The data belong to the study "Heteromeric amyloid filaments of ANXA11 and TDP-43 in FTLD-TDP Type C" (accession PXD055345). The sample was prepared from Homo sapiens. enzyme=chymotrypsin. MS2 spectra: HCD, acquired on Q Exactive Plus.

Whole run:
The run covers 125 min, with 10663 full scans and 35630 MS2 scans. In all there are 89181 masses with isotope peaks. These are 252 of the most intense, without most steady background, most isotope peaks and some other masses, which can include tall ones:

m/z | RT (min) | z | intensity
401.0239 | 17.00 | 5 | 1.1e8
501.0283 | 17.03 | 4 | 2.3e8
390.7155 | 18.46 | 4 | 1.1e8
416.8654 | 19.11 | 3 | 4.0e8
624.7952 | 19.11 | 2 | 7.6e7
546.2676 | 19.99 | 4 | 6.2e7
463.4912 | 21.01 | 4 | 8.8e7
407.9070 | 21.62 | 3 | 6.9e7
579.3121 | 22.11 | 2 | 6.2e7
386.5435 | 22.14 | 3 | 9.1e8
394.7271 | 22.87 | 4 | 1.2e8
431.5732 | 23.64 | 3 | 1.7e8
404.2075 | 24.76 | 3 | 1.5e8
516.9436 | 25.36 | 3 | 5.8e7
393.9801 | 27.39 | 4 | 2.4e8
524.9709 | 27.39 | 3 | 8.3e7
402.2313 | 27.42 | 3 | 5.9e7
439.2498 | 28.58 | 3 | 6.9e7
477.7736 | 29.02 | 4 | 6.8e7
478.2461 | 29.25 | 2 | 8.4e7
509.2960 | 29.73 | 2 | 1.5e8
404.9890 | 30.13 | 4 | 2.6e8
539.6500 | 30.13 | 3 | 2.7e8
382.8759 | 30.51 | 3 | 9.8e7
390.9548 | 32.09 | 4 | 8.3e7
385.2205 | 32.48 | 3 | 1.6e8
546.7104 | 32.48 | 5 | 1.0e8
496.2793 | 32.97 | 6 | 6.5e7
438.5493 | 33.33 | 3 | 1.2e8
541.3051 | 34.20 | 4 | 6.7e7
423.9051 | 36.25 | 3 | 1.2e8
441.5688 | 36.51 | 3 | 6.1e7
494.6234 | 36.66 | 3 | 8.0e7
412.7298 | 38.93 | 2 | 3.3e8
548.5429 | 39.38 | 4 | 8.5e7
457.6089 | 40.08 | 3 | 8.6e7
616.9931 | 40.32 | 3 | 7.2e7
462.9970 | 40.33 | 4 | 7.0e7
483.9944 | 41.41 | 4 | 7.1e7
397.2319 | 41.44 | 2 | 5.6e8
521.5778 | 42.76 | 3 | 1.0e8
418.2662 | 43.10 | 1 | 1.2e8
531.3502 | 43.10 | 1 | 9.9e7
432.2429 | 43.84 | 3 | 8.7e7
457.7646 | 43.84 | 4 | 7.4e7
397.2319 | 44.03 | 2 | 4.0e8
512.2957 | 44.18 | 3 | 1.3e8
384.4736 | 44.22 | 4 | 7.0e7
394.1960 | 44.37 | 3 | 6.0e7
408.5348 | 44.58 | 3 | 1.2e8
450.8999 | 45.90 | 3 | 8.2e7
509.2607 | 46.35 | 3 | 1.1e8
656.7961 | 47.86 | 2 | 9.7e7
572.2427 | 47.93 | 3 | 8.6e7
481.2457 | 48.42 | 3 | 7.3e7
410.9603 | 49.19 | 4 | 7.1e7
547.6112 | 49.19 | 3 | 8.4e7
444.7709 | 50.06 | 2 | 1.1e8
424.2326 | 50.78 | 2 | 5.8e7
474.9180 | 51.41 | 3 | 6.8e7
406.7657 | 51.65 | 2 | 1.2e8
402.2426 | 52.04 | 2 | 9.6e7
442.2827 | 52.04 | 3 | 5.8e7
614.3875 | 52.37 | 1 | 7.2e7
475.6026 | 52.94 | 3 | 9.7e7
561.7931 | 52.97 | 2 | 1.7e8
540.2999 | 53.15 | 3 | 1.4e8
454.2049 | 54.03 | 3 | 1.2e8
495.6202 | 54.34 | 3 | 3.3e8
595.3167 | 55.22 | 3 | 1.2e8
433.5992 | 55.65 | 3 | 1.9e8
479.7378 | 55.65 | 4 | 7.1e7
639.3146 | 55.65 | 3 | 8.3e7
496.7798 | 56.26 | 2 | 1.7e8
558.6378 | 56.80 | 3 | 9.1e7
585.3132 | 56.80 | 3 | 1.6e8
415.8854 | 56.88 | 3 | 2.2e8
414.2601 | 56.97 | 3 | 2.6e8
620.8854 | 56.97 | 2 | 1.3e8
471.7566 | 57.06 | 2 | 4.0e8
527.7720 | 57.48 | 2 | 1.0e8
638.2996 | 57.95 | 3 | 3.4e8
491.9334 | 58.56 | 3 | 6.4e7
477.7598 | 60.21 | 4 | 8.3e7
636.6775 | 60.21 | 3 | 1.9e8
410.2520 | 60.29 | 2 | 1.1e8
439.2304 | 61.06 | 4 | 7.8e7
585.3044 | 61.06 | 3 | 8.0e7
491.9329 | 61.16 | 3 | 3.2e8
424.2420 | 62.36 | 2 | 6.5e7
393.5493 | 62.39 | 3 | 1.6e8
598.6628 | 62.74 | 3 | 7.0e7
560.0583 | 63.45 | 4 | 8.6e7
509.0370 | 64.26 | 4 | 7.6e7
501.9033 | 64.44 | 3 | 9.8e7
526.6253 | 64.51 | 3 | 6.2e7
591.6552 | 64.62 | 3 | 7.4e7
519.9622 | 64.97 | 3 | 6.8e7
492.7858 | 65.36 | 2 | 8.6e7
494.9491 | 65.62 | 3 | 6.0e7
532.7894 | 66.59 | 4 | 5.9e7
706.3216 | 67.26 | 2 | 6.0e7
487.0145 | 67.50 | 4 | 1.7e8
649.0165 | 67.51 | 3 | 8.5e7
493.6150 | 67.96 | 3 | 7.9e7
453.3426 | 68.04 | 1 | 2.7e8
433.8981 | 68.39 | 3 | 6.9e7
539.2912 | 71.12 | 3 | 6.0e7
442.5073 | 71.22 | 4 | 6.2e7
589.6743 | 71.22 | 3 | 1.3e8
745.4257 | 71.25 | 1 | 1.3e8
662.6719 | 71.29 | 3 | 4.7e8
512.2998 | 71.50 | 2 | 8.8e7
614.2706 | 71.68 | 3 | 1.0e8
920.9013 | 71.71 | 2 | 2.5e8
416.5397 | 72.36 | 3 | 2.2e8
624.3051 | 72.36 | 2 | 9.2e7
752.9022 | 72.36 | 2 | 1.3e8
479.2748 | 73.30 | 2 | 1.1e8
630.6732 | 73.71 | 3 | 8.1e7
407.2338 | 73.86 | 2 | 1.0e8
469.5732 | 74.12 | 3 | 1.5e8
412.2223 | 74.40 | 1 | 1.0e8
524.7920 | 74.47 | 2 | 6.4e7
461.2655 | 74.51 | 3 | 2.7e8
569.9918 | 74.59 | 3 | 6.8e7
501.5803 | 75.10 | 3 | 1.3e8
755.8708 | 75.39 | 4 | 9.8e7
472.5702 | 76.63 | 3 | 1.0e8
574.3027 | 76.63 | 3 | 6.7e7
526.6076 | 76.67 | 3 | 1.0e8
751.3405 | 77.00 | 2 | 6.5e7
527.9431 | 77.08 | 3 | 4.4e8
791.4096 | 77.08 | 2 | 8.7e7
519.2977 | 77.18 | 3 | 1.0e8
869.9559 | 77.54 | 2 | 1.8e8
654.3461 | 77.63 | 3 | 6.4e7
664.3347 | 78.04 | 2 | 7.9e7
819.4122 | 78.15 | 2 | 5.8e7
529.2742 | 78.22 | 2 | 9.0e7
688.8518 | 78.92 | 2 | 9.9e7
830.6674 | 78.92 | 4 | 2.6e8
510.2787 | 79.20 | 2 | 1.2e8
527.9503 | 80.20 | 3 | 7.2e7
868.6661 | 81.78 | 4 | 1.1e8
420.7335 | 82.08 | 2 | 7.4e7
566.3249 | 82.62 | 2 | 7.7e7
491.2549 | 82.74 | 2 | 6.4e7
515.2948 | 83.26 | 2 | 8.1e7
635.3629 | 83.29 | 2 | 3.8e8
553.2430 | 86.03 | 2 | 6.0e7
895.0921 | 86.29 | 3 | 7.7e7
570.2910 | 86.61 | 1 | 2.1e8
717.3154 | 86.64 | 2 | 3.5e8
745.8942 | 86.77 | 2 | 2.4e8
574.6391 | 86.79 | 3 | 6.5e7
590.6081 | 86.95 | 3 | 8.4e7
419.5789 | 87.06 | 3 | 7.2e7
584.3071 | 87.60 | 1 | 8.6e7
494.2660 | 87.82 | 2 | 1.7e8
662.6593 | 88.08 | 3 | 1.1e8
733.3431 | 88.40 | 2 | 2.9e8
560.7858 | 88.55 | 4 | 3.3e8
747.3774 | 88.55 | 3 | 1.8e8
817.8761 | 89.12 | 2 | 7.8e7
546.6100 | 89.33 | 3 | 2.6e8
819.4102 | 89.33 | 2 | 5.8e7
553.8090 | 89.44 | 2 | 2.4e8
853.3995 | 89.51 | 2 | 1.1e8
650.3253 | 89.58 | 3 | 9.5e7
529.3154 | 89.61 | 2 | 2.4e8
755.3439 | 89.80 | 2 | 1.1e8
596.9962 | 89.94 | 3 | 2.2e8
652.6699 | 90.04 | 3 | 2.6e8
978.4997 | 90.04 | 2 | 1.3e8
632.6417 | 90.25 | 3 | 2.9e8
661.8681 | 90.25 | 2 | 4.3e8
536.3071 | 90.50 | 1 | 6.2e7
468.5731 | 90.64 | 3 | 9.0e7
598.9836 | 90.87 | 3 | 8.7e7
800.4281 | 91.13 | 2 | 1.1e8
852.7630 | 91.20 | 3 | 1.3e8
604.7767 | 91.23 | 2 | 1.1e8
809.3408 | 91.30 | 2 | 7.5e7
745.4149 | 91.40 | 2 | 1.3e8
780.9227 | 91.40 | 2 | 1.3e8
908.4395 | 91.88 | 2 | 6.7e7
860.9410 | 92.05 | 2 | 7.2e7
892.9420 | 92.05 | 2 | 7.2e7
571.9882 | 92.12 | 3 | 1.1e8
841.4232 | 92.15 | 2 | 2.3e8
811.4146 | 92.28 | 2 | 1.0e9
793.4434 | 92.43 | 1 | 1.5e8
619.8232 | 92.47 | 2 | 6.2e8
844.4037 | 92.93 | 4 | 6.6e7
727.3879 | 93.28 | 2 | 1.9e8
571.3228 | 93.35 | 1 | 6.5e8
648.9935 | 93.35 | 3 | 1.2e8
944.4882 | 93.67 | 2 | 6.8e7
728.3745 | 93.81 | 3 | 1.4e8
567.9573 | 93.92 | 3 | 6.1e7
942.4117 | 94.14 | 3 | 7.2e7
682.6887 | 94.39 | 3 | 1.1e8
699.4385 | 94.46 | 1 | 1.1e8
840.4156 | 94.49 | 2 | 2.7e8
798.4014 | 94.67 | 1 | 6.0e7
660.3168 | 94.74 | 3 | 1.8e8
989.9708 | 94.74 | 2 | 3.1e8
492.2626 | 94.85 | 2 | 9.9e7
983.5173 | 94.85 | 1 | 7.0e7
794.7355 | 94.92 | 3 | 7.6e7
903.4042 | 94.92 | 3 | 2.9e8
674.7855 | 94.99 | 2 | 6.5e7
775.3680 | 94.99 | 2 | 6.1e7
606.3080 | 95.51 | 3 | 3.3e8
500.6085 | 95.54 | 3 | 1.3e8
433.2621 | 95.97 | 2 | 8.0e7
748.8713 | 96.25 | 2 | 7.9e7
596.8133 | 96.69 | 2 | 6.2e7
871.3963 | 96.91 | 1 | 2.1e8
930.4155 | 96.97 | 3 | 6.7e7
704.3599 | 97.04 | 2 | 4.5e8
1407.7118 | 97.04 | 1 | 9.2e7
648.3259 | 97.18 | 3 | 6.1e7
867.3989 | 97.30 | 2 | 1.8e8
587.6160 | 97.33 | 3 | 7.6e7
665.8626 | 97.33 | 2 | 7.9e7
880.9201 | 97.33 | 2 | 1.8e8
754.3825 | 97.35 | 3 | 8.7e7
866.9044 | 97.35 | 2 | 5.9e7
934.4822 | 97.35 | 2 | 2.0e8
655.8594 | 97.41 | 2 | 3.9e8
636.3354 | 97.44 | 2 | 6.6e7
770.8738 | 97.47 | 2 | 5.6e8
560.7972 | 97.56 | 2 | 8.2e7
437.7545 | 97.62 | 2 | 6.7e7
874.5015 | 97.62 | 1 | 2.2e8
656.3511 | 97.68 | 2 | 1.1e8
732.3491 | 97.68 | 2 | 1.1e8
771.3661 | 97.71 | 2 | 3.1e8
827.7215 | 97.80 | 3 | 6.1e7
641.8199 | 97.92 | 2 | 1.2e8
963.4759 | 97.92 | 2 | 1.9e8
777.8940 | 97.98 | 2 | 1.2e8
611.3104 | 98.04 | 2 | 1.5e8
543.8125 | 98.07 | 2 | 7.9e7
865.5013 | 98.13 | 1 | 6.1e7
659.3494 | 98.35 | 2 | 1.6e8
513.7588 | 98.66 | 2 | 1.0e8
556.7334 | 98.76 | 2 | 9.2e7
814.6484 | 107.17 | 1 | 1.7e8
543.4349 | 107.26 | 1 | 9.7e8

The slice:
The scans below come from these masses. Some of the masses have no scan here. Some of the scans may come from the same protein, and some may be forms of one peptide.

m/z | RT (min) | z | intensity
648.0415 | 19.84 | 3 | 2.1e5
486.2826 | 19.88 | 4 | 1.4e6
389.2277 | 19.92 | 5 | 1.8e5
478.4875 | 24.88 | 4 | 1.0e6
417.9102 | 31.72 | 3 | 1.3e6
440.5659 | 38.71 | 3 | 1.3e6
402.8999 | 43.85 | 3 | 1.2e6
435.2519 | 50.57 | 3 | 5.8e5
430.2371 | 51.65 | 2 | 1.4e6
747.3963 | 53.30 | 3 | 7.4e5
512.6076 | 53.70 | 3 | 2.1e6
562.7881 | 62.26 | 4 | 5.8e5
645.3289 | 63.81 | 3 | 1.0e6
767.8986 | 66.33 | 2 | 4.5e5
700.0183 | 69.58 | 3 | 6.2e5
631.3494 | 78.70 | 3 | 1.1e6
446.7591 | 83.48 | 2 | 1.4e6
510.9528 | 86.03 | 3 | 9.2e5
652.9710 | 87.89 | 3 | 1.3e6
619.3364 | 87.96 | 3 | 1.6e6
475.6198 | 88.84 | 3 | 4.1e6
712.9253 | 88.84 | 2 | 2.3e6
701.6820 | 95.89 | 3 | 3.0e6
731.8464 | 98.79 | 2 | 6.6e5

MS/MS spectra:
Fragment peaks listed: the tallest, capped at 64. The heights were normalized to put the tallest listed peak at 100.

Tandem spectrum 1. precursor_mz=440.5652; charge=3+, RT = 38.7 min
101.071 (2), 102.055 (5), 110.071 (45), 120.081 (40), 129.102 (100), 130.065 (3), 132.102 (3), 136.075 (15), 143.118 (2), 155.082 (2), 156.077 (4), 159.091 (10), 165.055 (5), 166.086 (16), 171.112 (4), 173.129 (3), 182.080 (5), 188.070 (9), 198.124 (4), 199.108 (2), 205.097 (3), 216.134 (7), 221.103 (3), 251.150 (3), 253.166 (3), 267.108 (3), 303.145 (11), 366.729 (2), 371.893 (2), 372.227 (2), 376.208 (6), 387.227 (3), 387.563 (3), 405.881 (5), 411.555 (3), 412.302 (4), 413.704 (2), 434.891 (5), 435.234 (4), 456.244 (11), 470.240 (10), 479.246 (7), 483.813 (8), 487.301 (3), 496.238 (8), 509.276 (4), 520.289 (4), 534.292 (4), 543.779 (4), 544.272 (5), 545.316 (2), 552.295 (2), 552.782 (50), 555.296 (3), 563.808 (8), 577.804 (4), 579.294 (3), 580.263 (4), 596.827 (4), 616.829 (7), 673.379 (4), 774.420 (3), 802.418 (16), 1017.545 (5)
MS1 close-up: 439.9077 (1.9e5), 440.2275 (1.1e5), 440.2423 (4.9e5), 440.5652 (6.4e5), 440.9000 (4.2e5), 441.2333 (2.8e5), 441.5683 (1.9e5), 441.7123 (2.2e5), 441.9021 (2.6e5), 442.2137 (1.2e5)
Peptide candidates:
1. SKIRQFQEHF: 99%
Peak identities:
- y8++, 552.782
- imm(H), 110.071
- imm(F), 120.081
- y1, 166.086
- y2, 303.145
- y7++, 496.238
- b2, 216.134
- y9++, 616.829
- b8, 1017.545
- imm(E), 102.055
- parent-NH3+++, 434.891
- y8-NH3++, 544.272
- b9++, 577.804
- b2-H2O, 198.124
- b8++, 509.276
- y8-H2O++, 543.779
- y9+++, 411.555
- EH internal, 267.108
- IRQF internal, 545.316
- imm(Q), 101.071
- b2-NH3, 199.108

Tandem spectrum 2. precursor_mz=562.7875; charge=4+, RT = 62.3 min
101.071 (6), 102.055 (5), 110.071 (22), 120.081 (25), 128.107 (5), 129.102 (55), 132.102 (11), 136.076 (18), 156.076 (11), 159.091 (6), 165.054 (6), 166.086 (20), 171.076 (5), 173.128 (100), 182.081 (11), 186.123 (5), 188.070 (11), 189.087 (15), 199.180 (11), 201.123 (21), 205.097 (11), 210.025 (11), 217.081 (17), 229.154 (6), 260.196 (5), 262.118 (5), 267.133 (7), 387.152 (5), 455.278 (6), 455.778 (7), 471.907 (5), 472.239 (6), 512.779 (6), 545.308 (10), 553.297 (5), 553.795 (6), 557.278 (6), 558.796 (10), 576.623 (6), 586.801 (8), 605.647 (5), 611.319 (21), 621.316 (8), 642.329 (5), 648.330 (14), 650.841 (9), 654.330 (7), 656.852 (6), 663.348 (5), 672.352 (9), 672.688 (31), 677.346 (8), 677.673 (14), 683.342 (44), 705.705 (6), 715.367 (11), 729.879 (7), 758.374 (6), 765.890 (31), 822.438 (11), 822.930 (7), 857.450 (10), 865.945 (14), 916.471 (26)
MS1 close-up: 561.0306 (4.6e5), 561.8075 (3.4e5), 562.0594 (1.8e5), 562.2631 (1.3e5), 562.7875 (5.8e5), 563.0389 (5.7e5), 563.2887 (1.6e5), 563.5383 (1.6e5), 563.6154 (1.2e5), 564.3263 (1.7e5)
Peptide candidates:
1. SLSETSLTEKGRAGEGLGRNW: 99%
Peak identities:
- a2, 173.128
- y19+++, 683.342
- y14++, 765.890
- y17++, 916.471
- y17+++, 611.319
- b2, 201.123
- SE internal, 217.081
- TS internal, 189.087
- y16++, 865.945
- y13++, 715.367
- y1, 205.097
- y15++, 822.438
- y12++, 650.841
- y11++, 586.801
- y18+++, 654.330
- imm(W), 159.091
- TS-H2O internal, 171.076
- KG internal, 186.123
- y12-NH3++, 642.329
- imm(E), 102.055

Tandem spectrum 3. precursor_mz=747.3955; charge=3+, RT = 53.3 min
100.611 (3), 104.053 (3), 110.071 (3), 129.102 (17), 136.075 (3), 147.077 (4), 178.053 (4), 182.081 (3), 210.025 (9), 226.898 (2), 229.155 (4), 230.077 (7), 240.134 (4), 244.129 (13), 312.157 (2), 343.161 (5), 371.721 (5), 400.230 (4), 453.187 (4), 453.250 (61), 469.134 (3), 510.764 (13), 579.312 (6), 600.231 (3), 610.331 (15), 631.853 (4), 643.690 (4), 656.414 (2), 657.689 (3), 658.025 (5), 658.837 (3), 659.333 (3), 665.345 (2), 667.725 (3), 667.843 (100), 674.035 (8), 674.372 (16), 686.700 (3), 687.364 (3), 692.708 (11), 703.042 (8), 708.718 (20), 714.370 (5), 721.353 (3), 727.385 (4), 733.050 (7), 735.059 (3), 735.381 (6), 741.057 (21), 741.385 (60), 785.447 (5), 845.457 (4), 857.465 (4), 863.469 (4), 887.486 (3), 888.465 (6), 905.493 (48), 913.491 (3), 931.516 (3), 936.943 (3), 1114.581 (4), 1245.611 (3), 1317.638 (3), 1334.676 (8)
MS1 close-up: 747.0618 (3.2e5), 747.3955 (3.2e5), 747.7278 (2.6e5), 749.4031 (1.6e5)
Peptide candidates:
1. DNILAPGPRREDPLGRGRSY selected as M+1: 90%
Peak identities:
- b12++, 667.843
- y8++, 453.250
- parent-NH3+++, 741.385
- y8, 905.493
- parent-H2O+++, 741.057
- y19+++, 708.718
- b11++, 610.331
- y9++, 510.764
- b12, 1334.676
- b2, 230.077
- y8-NH3, 888.465
- b3, 343.161
- b12-NH3++, 659.333
- b12-H2O++, 658.837
- y8-H2O, 887.486
- y1, 182.081
- imm(Y), 136.075

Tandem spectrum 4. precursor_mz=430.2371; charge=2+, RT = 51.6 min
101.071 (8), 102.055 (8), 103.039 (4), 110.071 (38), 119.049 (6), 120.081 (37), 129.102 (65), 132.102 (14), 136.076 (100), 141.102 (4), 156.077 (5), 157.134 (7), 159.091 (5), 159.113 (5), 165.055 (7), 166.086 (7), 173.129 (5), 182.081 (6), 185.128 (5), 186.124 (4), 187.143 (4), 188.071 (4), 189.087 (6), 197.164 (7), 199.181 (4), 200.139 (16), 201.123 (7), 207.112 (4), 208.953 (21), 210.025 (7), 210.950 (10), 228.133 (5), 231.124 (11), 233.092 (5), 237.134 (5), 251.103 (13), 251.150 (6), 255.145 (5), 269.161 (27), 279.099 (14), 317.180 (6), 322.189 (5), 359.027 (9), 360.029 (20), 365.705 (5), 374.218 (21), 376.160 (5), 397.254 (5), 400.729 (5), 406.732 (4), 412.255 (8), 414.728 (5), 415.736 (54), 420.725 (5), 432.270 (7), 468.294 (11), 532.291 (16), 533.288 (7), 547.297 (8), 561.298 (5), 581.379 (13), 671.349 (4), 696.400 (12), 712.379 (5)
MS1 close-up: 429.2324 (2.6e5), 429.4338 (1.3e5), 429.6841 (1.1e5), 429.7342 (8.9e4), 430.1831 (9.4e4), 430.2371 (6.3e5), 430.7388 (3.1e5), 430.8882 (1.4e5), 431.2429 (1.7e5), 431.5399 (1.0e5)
Peptide candidates:
1. YDIAKHL: 99%
Peak identities:
- imm(Y), 136.076
- imm(H), 110.071
- y2, 269.161
- y1, 132.102
- b2, 279.099
- y5, 581.379
- a2, 251.103
- y6, 696.400
- y4, 468.294
- y2-H2O, 251.150
- y3, 397.254

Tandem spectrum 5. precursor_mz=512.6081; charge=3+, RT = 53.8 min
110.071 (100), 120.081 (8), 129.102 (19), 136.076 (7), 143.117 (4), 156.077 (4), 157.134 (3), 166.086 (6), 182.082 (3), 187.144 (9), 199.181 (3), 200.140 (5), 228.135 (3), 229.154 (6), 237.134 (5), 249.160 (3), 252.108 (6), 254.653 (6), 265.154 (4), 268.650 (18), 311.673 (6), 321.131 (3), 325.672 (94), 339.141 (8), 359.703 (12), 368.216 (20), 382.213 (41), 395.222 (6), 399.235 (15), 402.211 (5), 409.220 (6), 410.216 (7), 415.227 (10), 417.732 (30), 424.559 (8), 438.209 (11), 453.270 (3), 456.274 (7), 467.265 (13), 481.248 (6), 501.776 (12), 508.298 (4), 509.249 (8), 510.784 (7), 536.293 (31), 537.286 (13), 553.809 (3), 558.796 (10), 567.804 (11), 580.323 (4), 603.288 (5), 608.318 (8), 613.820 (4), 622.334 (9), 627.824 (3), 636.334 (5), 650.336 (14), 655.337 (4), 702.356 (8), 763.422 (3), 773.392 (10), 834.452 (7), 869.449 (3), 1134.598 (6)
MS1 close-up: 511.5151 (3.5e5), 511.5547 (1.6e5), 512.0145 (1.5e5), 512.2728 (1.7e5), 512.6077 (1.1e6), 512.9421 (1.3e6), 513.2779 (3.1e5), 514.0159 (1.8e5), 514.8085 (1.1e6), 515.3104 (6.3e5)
Peptide candidates:
1. RLEHNLAVSNHVF: 99%
Peak identities:
- imm(H), 110.071
- b5++, 325.672
- b6++, 382.213
- b4, 536.293
- b7++, 417.732
- b4++, 268.650
- b3, 399.235
- b5, 650.336
- b8++, 467.265
- b9-H2O++, 501.776
- VSNH internal, 438.209
- b10++, 567.804
- y7, 773.392
- b10-H2O++, 558.796
- imm(F), 120.081
- SNH internal, 339.141
- y6, 702.356
- b7, 834.452
- b9++, 510.784
- b7-NH3++, 409.220
- y1, 166.086
- b10, 1134.598
- HN internal, 252.108
- NL-CO internal, 200.140
- y5, 603.288
- HV internal, 237.134
- b11++, 636.334
- y3, 402.211
- a4, 508.298
- y2, 265.154
- y8-NH3, 869.449
- SNH-H2O internal, 321.131
- b11-NH3++, 627.824
- NL internal, 228.135
- b6, 763.422

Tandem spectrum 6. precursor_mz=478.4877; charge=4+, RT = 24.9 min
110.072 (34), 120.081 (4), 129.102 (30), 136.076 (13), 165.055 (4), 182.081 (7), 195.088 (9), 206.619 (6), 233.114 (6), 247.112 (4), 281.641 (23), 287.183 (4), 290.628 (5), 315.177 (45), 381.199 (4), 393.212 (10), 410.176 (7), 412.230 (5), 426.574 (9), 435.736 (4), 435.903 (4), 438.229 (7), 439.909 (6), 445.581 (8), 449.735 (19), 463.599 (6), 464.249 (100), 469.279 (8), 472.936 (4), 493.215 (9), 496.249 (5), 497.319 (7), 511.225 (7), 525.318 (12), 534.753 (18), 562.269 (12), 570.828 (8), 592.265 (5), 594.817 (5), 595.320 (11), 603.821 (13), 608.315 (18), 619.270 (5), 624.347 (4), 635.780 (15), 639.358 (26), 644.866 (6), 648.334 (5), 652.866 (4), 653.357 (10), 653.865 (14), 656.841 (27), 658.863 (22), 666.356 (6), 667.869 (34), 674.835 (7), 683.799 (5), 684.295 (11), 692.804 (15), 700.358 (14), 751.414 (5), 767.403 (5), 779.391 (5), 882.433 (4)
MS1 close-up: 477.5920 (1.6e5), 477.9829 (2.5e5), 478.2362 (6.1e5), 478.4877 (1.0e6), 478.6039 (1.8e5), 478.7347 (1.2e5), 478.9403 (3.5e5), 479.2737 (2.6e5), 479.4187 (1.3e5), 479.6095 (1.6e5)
Peptide candidates:
1. HGGTGTSPPRLATDSRHY selected as M+1: 90%
Peak identities:
- imm(H), 110.072
- y11++, 656.841
- y4++, 281.641
- y10++, 608.315
- y12++, 700.358
- imm(Y), 136.076
- y4, 562.269
- b2, 195.088
- b6-H2O, 493.215
- y1, 182.081
- b14++, 674.835
- y11+++, 438.229
- b6, 511.225
- b5, 410.176
- b7-H2O++, 290.628
- y11-NH3++, 648.334
- y14++, 779.391
- SRH internal, 381.199
- b6-H2O++, 247.112

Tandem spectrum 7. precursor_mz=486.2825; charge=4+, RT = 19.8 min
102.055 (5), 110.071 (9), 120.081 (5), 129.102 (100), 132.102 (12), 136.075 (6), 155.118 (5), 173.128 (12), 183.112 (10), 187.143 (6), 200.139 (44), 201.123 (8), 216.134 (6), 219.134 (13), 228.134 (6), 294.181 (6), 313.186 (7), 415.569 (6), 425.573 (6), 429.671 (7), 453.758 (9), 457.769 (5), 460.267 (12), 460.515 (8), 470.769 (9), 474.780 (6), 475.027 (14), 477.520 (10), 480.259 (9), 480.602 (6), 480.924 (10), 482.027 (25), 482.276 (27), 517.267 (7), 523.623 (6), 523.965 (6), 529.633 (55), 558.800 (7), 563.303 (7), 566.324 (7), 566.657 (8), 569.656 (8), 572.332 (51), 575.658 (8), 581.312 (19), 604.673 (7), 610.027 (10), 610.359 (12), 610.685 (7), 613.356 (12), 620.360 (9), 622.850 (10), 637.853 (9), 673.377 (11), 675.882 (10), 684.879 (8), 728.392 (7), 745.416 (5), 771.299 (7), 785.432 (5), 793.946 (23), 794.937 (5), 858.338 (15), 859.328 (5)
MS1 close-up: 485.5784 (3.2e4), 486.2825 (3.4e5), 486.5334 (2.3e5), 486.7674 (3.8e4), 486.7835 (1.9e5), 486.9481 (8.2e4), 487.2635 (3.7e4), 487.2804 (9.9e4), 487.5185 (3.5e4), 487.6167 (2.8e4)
Peptide candidates:
1. NLKPSKIKQRADSKESL: 99%
Peak identities:
- y14+++, 529.633
- y15+++, 572.332
- a2, 200.139
- parent-NH3++++ iso1, 482.276
- parent-NH3++++, 482.027
- y14++, 793.946
- y10++, 581.312
- y2, 219.134
- y16+++ iso1, 610.359
- y1, 132.102
- y16+++, 610.027
- y11++, 637.853
- y2-H2O, 201.123
- y9++, 517.267
- y5, 563.303
- KPS internal, 313.186
- b2, 228.134
- y11+++, 425.573
- y14-NH3++, 785.432
- y13++, 745.416
- y16++++, 457.769
- imm(E), 102.055

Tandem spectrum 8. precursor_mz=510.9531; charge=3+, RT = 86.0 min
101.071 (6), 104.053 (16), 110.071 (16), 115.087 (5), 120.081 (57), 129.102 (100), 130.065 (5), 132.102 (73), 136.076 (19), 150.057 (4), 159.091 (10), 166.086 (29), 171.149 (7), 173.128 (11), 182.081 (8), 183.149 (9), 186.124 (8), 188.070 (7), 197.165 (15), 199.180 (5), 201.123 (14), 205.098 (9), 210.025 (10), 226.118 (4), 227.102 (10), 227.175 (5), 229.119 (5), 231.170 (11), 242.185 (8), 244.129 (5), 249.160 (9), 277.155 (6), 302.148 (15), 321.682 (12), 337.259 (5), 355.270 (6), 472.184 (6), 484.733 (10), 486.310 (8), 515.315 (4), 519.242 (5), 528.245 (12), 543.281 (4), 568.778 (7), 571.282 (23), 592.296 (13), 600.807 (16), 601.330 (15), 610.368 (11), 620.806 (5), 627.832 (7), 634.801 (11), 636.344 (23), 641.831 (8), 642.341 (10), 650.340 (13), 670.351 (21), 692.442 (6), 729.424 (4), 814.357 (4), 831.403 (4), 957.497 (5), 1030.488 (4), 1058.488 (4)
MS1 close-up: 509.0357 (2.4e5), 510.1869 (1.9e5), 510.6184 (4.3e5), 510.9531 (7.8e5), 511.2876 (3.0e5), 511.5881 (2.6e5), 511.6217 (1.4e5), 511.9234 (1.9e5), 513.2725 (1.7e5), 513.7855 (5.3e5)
Peptide candidates:
1. KILMDKPEMNVVL selected as M+1: 99%
Peak identities:
- y1, 132.102
- b10++, 600.807
- imm(M), 104.053
- b5, 601.330
- b11++, 650.340
- b10-NH3++, 592.296
- y2, 231.170
- b4, 486.310
- b11-NH3++, 641.831
- b2, 242.185
- b3, 355.270
- PEMN internal, 472.184
- b3-H2O, 337.259
- b6, 729.424

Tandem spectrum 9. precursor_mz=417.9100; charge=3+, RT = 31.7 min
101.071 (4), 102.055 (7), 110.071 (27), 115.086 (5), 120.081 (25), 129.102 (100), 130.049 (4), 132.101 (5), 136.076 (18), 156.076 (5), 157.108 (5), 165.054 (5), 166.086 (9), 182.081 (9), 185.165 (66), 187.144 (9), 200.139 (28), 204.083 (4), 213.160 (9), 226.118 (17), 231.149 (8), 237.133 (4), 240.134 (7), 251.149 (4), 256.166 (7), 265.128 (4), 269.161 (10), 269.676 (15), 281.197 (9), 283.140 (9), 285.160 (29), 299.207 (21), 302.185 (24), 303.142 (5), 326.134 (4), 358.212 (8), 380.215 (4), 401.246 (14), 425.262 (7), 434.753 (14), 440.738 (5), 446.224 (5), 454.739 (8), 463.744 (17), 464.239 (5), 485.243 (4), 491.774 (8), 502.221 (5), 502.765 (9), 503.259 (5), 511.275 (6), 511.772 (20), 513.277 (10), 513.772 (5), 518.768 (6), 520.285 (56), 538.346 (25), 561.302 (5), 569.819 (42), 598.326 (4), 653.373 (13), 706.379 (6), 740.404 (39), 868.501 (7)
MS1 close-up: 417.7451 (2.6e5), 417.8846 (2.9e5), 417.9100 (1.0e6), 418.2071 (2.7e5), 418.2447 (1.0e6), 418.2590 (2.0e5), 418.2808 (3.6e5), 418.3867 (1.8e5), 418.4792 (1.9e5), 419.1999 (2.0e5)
Peptide candidates:
1. LVGNKSDLRHL: 99%
Peak identities:
- a2, 185.165
- y9++, 520.285
- y10++, 569.819
- y6, 740.404
- imm(H), 110.071
- y4, 538.346
- y9-NH3++, 511.772
- y4++, 269.676
- y7++, 434.753
- y5, 653.373
- y2, 269.161
- b2, 213.160
- y8++, 491.774
- y7, 868.501
- y3, 425.262
- y9-H2O++, 511.275
- y1, 132.101
- y10-NH3++, 561.302
- y2-H2O, 251.149
- y10+++, 380.215

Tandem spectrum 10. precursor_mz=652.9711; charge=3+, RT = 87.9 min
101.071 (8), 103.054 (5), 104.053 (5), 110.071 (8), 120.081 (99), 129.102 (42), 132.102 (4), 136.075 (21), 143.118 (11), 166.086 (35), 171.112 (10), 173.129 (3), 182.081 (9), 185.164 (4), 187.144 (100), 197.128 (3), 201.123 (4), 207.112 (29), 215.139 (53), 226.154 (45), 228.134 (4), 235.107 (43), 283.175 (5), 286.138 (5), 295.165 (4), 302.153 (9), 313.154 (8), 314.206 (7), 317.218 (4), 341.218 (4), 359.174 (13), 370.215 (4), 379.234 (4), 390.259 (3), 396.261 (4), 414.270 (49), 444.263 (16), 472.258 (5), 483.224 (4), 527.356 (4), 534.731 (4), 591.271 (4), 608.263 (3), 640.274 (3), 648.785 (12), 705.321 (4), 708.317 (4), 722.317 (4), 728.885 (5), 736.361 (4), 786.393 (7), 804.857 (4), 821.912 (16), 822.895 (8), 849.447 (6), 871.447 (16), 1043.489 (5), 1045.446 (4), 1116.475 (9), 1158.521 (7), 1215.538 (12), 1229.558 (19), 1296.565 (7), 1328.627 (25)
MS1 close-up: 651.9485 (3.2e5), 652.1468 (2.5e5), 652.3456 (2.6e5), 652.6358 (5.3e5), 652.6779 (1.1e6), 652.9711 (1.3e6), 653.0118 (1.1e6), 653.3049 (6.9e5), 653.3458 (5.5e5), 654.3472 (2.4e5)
Peptide candidates:
1. AYIPNHC(+57.02)SGKTADLDFF selected as M+1: 90%
Peak identities:
- imm(F), 120.081
- b2, 235.107
- y1, 166.086
- a2, 207.112
- imm(Y), 136.075
- y2, 313.154
- imm(H), 110.071
- y14++, 804.857
- b13++, 708.317

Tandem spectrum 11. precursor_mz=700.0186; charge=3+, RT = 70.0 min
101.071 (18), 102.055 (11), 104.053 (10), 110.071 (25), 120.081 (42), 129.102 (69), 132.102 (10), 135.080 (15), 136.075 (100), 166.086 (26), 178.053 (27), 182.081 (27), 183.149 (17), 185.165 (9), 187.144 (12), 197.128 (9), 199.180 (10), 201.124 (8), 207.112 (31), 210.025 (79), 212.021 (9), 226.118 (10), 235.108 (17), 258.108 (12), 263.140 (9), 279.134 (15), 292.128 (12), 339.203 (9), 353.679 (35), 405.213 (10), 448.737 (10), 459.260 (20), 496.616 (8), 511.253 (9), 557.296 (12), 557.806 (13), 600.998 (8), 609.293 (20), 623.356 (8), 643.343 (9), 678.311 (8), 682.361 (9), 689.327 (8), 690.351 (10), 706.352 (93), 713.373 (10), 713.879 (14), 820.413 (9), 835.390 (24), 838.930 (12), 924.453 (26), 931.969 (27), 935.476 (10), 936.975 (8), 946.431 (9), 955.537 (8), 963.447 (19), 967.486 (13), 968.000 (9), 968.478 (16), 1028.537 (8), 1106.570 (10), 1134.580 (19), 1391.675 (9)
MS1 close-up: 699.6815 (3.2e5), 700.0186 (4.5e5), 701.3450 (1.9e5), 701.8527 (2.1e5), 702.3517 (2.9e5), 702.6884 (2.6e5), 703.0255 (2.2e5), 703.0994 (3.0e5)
Peptide candidates:
1. YAGEVRTFPIQEPPSRSY selected as M+1: 99%
Peak identities:
- imm(Y), 136.075
- y6, 706.352
- imm(F), 120.081
- y6++, 353.679
- a2, 207.112
- y16++, 931.969
- y1, 182.081
- b8, 924.453
- y7, 835.390
- TFPI internal, 459.260
- y5, 609.293
- y8, 963.447
- b10, 1134.580
- imm(Q), 101.071
- b2, 235.108
- y17++, 967.486
- y14++, 838.930
- b3, 292.128
- QE internal, 258.108
- imm(E), 102.055
- y8-NH3, 946.431
- PIQ internal, 339.203
- b9++, 511.253
- b12, 1391.675
- y6-NH3, 689.327

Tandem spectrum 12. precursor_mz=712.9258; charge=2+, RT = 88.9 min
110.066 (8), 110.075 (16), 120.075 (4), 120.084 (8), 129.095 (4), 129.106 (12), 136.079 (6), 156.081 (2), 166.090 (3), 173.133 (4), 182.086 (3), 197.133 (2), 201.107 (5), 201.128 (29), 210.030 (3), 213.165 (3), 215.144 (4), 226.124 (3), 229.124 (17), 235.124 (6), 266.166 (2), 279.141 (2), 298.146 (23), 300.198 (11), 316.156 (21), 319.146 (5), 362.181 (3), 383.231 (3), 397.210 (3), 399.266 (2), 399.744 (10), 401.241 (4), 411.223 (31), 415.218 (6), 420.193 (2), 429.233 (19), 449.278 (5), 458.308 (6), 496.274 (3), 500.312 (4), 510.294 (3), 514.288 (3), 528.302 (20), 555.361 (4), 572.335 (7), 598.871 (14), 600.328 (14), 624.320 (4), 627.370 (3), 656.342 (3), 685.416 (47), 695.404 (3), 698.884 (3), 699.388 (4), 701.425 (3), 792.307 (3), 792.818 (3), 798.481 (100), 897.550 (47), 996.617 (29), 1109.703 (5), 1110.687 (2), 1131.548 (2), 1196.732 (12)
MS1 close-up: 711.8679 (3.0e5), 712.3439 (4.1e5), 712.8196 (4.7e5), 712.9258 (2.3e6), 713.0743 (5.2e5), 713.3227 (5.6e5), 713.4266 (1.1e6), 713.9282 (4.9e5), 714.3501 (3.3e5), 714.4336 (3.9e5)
Peptide candidates:
1. DISLVVPKDRVAL: 99%
Peak identities:
- y7, 798.481
- y8, 897.550
- b4-H2O, 411.223
- y9, 996.617
- b5, 528.302
- b4, 429.233
- y11++, 598.871
- y11, 1196.732
- y7++, 399.744
- y4, 458.308
- y10, 1109.703
- y8++, 449.278
- y10++, 555.361
- a4, 401.241
- b5-H2O, 510.294
- y6, 701.425
- b6, 627.370

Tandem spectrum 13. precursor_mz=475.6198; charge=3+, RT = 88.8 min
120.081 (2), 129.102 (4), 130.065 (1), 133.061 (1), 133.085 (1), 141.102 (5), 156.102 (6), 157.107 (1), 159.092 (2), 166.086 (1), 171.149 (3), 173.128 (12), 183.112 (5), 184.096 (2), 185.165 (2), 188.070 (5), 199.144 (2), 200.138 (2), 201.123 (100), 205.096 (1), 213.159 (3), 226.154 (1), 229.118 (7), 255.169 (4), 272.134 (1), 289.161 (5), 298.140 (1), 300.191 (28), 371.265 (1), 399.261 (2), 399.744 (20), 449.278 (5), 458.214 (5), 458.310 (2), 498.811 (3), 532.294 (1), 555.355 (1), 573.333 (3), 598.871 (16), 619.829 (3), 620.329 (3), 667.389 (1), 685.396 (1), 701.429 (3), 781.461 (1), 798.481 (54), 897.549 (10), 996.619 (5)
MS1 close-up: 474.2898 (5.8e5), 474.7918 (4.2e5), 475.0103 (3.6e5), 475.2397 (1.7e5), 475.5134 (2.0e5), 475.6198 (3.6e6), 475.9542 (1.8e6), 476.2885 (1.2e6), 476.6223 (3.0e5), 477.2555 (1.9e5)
Same neutral mass as scan 12, in a different charge state and at about the same time. The peaks in common include scan 12's y6, y7, y7++, y8, y8++, y9, y10++ and y11++.
Peptide candidates:
1. DISLVVPKDRVAL: 99%
Peak identities:
- a2, 201.123
- y7, 798.481
- SLV internal, 300.191
- y7++, 399.744
- y11++, 598.871
- y8, 897.549
- b2, 229.118
- y8++, 449.278
- y9, 996.619
- y9++, 498.811
- VV-CO internal, 171.149
- LV internal, 213.159
- y5, 573.333
- y6, 701.429
- SLVV internal, 399.261
- y4, 458.310
- VV internal, 199.144
- LV-CO internal, 185.165
- y10++, 555.355
- b3-H2O, 298.140
- y7-NH3, 781.461
- PK internal, 226.154
- PKDRVA internal, 667.389
- DR internal, 272.134

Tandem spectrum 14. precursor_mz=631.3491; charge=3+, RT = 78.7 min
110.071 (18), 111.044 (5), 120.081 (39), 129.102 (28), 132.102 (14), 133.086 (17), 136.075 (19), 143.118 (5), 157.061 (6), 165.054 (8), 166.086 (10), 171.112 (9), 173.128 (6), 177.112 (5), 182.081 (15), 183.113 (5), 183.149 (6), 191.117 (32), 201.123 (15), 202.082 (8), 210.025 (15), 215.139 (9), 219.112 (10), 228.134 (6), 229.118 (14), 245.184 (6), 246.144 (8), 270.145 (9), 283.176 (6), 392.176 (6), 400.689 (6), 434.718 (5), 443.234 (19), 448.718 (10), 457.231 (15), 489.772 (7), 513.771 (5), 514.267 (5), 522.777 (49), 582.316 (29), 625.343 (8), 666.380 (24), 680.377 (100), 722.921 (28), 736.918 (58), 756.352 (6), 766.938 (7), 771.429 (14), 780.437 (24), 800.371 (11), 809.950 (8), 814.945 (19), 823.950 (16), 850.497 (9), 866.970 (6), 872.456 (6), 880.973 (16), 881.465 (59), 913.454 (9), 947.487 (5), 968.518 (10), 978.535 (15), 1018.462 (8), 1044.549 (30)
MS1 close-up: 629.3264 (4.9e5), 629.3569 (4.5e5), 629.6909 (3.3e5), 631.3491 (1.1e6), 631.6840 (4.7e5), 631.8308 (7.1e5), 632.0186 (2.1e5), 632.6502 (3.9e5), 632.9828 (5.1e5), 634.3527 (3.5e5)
Peptide candidates:
1. NRTPQAPRLEPVLSSNL: 90%
Peak identities:
- b12++, 680.377
- b13++, 736.918
- b10++, 582.316
- b14++, 780.437
- b15-H2O++, 814.945
- b15++, 823.950
- b16++, 880.973
- y1, 132.102
- b14-H2O++, 771.429
- y2-NH3, 229.118
- parent-H2O+++, 625.343
- y2, 246.144
- y2-H2O, 228.134
- b16-NH3++, 872.456

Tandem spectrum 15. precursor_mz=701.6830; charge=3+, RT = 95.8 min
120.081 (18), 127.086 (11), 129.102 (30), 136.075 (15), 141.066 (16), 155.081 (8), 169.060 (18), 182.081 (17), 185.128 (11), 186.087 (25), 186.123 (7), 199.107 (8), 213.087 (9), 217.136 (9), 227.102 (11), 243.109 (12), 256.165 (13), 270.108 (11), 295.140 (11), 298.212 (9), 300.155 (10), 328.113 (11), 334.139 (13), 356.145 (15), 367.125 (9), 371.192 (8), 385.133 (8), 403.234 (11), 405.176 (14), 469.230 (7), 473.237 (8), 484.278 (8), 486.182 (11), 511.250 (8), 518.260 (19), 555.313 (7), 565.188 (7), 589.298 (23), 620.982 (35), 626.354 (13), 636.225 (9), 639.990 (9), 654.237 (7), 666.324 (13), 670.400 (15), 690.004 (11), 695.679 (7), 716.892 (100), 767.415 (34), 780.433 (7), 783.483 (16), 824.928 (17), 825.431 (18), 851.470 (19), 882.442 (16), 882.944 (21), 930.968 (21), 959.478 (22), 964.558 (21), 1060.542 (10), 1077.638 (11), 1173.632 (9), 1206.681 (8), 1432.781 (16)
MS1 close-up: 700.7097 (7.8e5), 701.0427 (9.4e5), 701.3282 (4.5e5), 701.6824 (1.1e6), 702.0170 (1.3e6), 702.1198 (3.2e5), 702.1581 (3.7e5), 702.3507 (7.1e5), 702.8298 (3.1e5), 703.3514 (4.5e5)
Peptide candidates:
1. ANGPDDTPEEILARIGSGKY: 99%
Peak identities:
- y13++, 716.892
- y17+++, 620.982
- y14++, 767.415
- b2, 186.087
- y18++, 959.478
- y9, 964.558
- y16++ iso1, 882.944
- y17++, 930.968
- y8, 851.470
- y15++ iso1, 825.431
- b2-NH3, 169.060
- y1, 182.081
- y15++, 824.928
- y16++, 882.442
- y13, 1432.781
- imm(Y), 136.075
- PEE internal, 356.145
- b3, 243.109
- PE internal, 227.102
- GP-CO internal, 127.086
- LA internal, 185.128
- GPD internal, 270.108
- PDD internal, 328.113
- y10, 1077.638
- ILA internal, 298.212
- y18+++, 639.990
- PD internal, 213.087
- y11, 1206.681
- GPDD internal, 385.133
- GP internal, 155.081
- y5, 511.250
- TP internal, 199.107
- b7-NH3, 654.237
- GK internal, 186.123
- parent-H2O+++, 695.679
- PEEI internal, 469.230
- y7, 780.433

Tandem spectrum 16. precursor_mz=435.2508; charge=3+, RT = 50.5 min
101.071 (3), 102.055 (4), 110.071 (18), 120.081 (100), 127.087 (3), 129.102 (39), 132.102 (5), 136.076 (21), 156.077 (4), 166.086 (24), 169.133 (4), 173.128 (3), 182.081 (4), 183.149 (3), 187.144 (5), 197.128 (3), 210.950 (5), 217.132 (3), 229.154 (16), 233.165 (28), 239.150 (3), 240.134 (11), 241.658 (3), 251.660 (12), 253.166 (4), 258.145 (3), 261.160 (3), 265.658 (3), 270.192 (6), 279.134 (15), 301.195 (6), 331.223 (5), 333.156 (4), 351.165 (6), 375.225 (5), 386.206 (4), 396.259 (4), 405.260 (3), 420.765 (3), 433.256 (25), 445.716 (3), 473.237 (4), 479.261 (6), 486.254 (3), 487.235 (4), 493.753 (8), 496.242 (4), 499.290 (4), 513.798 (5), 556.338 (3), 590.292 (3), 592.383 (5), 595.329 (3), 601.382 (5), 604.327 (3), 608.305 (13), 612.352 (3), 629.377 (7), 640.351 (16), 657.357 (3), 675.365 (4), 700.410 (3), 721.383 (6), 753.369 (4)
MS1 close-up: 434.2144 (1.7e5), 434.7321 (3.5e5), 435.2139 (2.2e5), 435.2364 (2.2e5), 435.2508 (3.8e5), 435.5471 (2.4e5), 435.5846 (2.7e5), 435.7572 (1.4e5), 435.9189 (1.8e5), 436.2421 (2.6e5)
Peptide candidates:
1. LRYPVATQKDL: 99%
Peak identities:
- b3, 433.256
- imm(Y), 136.076
- b5, 629.377
- b2, 270.192
- y3, 375.225
- a5, 601.382
- y1, 132.102
- b2-NH3, 253.166
- y6, 675.365
- y6-H2O, 657.357
- imm(Q), 101.071
- y5, 604.327
- y4-NH3, 486.254
- b4++, 265.658
- b5-NH3, 612.352
- b6, 700.410
- a3, 405.260
- b2-NH3++, 127.087
- b3++, 217.132

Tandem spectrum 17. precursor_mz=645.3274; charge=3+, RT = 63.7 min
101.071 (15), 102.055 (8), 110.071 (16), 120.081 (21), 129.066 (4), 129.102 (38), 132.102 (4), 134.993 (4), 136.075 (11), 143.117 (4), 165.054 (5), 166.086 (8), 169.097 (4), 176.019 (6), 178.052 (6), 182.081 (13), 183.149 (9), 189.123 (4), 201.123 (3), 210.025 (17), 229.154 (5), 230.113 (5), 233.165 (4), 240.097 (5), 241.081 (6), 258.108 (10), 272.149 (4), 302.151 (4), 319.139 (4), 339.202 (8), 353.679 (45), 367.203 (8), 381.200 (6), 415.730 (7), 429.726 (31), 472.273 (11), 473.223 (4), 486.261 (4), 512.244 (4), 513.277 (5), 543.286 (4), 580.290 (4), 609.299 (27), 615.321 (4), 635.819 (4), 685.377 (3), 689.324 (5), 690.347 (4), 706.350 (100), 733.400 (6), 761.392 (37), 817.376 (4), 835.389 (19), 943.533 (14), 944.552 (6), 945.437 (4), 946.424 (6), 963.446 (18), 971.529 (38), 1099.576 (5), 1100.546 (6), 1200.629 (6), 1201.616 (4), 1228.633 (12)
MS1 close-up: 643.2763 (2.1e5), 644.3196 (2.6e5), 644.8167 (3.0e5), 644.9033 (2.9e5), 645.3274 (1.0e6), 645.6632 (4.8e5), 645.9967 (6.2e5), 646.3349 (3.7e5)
Peptide candidates:
1. AGEVRTFPIQEPPSRSY: 99%
Peak identities:
- y6, 706.350
- y6++, 353.679
- b9, 971.529
- b7, 761.392
- b8++, 429.726
- y5, 609.299
- imm(F), 120.081
- y7, 835.389
- y8, 963.446
- a2, 101.071
- a9, 943.533
- y1, 182.081
- b11, 1228.633
- imm(Y), 136.075
- b3, 258.108
- PIQ internal, 339.202
- imm(E), 102.055
- y8-NH3, 946.424
- a11, 1200.629
- b7++, 381.200
- a7, 733.400
- b3-H2O, 240.097
- y6-NH3, 689.324
- b5, 513.277
- a3, 230.113
- y4, 512.244
- y8-H2O++, 473.223
- y7-H2O, 817.376
- b2, 129.066
- y8-H2O, 945.437

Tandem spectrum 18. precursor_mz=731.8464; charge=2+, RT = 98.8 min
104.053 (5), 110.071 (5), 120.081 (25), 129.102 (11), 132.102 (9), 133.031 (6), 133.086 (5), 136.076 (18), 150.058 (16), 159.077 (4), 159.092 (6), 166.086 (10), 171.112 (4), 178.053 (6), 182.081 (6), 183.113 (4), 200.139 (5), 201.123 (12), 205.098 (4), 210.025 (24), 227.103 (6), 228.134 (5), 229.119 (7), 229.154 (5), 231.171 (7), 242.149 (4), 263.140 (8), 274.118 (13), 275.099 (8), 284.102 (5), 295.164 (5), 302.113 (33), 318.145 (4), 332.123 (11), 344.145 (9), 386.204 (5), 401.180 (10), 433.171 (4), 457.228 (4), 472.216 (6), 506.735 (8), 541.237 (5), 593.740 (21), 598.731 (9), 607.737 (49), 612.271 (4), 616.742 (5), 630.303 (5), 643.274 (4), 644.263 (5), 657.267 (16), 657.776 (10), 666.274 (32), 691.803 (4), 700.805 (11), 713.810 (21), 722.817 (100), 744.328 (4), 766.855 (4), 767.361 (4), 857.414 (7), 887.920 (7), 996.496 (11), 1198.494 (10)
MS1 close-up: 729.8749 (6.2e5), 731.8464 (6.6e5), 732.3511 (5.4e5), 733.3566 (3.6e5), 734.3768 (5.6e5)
Peptide candidates:
1. DWVASANLLDDIM: 99%
Peak identities:
- b2, 302.113
- y1, 150.058
- a2, 274.118
- b3, 401.180
- y2, 263.140
- b8, 857.414
- imm(W), 159.092
- b4, 472.216
- b5-H2O, 541.237
- b2-H2O, 284.102
- imm(M), 104.053
- b7, 744.328
- b6-H2O, 612.271

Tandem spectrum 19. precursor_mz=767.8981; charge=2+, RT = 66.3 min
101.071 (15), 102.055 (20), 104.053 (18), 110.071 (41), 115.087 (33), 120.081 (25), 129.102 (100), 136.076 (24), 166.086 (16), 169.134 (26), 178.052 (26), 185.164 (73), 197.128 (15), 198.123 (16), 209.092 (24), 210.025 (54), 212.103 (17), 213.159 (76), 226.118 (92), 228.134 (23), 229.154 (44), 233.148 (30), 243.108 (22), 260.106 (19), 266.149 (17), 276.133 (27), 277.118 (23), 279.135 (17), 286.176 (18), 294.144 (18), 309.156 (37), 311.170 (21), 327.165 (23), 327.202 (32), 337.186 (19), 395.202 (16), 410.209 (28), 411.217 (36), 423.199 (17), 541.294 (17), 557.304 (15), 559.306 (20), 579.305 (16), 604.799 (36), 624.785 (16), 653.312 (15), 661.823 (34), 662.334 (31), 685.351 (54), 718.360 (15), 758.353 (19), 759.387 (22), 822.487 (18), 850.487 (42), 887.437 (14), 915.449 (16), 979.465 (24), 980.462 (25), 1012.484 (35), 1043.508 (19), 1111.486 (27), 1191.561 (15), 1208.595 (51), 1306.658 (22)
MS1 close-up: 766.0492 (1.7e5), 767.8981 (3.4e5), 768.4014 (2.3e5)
Peptide candidates:
1. VLNPVKDSKEMQF: 99%
Peak identities:
- b2, 213.159
- a2, 185.164
- y10, 1208.595
- y10++, 604.799
- y11++, 661.823
- b3, 327.202
- y2-H2O, 276.133
- imm(F), 120.081
- y2-NH3, 277.118
- parent-NH3++, 759.387
- NPV internal, 311.170
- imm(E), 102.055
- y2, 294.144
- imm(M), 104.053
- y1, 166.086
- y12++, 718.360
- y11-NH3++, 653.312
- y10-NH3, 1191.561
- imm(Q), 101.071

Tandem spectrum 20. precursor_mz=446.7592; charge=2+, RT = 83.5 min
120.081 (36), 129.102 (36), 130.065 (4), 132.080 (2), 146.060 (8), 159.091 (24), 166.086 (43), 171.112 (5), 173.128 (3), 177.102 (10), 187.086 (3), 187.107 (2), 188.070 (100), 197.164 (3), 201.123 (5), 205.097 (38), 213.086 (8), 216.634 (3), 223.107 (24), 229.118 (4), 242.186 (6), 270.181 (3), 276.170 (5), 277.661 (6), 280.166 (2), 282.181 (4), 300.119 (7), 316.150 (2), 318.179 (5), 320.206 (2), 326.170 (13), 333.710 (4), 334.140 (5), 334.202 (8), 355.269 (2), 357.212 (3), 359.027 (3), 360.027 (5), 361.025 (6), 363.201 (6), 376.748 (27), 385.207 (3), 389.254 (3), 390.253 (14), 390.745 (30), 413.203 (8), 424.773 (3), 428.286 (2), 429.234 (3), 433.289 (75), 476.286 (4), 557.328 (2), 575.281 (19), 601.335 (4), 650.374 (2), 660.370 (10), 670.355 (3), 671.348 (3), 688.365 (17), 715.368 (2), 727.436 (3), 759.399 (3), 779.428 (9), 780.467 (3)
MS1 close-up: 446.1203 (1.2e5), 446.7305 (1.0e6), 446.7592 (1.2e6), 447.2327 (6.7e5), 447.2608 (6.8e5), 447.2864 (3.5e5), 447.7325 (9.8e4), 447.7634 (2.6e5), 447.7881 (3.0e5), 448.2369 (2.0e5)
Peptide candidates:
1. IKLSVEGF: 99%
Peak identities:
- y1, 166.086
- y2-H2O, 205.097
- imm(F), 120.081
- y2, 223.107
- y7, 779.428
- b2, 242.186
- y3-H2O, 334.140
- b7, 727.436
- b3, 355.269

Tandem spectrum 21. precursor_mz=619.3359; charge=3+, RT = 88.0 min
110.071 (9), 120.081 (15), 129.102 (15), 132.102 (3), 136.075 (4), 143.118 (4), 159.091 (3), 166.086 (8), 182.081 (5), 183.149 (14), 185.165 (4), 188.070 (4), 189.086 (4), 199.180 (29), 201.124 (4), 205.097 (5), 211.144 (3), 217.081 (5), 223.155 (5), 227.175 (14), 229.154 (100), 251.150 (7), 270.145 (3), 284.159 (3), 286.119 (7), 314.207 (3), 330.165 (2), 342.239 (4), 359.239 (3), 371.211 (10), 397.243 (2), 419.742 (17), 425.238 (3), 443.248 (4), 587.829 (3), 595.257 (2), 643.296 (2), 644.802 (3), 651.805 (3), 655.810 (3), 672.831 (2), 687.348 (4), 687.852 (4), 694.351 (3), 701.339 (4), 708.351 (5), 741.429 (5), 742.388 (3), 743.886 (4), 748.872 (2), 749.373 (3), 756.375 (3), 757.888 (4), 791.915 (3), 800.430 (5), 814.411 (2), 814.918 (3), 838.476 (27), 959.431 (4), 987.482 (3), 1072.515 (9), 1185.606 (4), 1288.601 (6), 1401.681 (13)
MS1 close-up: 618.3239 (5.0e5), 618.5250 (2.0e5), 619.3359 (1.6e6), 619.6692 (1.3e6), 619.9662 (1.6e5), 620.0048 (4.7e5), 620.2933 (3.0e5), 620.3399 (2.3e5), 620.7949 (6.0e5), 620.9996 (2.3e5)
Peptide candidates:
1. ILSEIC(+57.02)RDKNDAVLPL: 99%
Peak identities:
- y2, 229.154
- a2, 199.180
- b2, 227.175
- SE internal, 217.081
- b12++, 708.351
- b13++, 757.888
- LS internal, 201.124
- b4, 443.248
- y3, 342.239
- SE-CO internal, 189.086
- b13-NH3++, 749.373
- y1, 132.102
- b3, 314.207
- y2-H2O, 211.144
- b4-H2O, 425.238
- b8, 987.482
- b11++, 672.831
- b13-H2O++, 748.872
- LSE internal, 330.165

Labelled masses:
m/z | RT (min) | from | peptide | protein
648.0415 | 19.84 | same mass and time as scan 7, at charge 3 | NLKPSKIKQRADSKESL | MAP1A
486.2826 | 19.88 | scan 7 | NLKPSKIKQRADSKESL | MAP1A
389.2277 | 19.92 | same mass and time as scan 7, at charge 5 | NLKPSKIKQRADSKESL | MAP1A
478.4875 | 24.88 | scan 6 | HGGTGTSPPRLATDSRHY selected as M+1 | AJM1
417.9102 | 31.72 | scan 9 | LVGNKSDLRHL | RAB11B (or a close relative)
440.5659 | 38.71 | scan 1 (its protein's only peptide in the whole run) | SKIRQFQEHF | ZC3H7B (rests on one peptide)
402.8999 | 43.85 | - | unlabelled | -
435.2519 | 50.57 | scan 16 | LRYPVATQKDL | MAP1A
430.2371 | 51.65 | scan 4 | YDIAKHL | RAB11B (or a close relative)
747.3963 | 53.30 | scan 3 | DNILAPGPRREDPLGRGRSY selected as M+1 | AJM1
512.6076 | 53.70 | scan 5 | RLEHNLAVSNHVF | ZMIZ1
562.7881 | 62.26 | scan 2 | SLSETSLTEKGRAGEGLGRNW | AJM1
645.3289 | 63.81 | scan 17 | AGEVRTFPIQEPPSRSY | AJM1
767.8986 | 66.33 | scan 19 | VLNPVKDSKEMQF | MAP1A
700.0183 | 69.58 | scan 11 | YAGEVRTFPIQEPPSRSY selected as M+1 | AJM1
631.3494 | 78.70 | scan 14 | NRTPQAPRLEPVLSSNL | RPS6KA2
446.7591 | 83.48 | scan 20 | IKLSVEGF | NPEPPS
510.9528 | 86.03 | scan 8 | KILMDKPEMNVVL selected as M+1 | NPEPPS
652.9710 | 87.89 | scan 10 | AYIPNHC(+57.02)SGKTADLDFF selected as M+1 | MAP1A
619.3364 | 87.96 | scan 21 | ILSEIC(+57.02)RDKNDAVLPL | RASA2
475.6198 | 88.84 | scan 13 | DISLVVPKDRVAL | NPEPPS (or a close relative)
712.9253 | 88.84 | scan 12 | DISLVVPKDRVAL | NPEPPS (or a close relative)
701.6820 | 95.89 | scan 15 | ANGPDDTPEEILARIGSGKY | RPS6KA2
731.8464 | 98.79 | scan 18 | DWVASANLLDDIM | AJM1

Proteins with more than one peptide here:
- Scans 2, 3, 6, 11, 17 and 18: 6 peptides of Apical junction component 1 homolog (AJM1, C9J069). These scans cover residues 327-344, 428-445, 450-469, 507-527 and 964-976 of its 976 residues.
- Scans 4 and 9: 2 peptides of Ras-related protein Rab-11B (RAB11B, Q15907). These scans cover residues 91-97 and 121-131 of its 218 residues. Each could also come from a close relative.
- Scans 7, 10, 16 and 19: 4 peptides of Microtubule-associated protein 1A (MAP1A, P78559). These scans cover residues 202-214, 289-299, 307-323 and 2696-2712 of its 2803 residues.
- Scans 8, 12, 13 and 20: 3 peptides of Puromycin-sensitive aminopeptidase (NPEPPS, P55786). These scans cover residues 201-213, 558-570 and 852-859 of its 919 residues. 1 of the peptides could also come from a close relative.
- Scans 14 and 15: 2 peptides of Ribosomal protein S6 kinase alpha-2 (RPS6KA2, Q15349). These scans cover residues 612-631 and 703-719 of its 733 residues.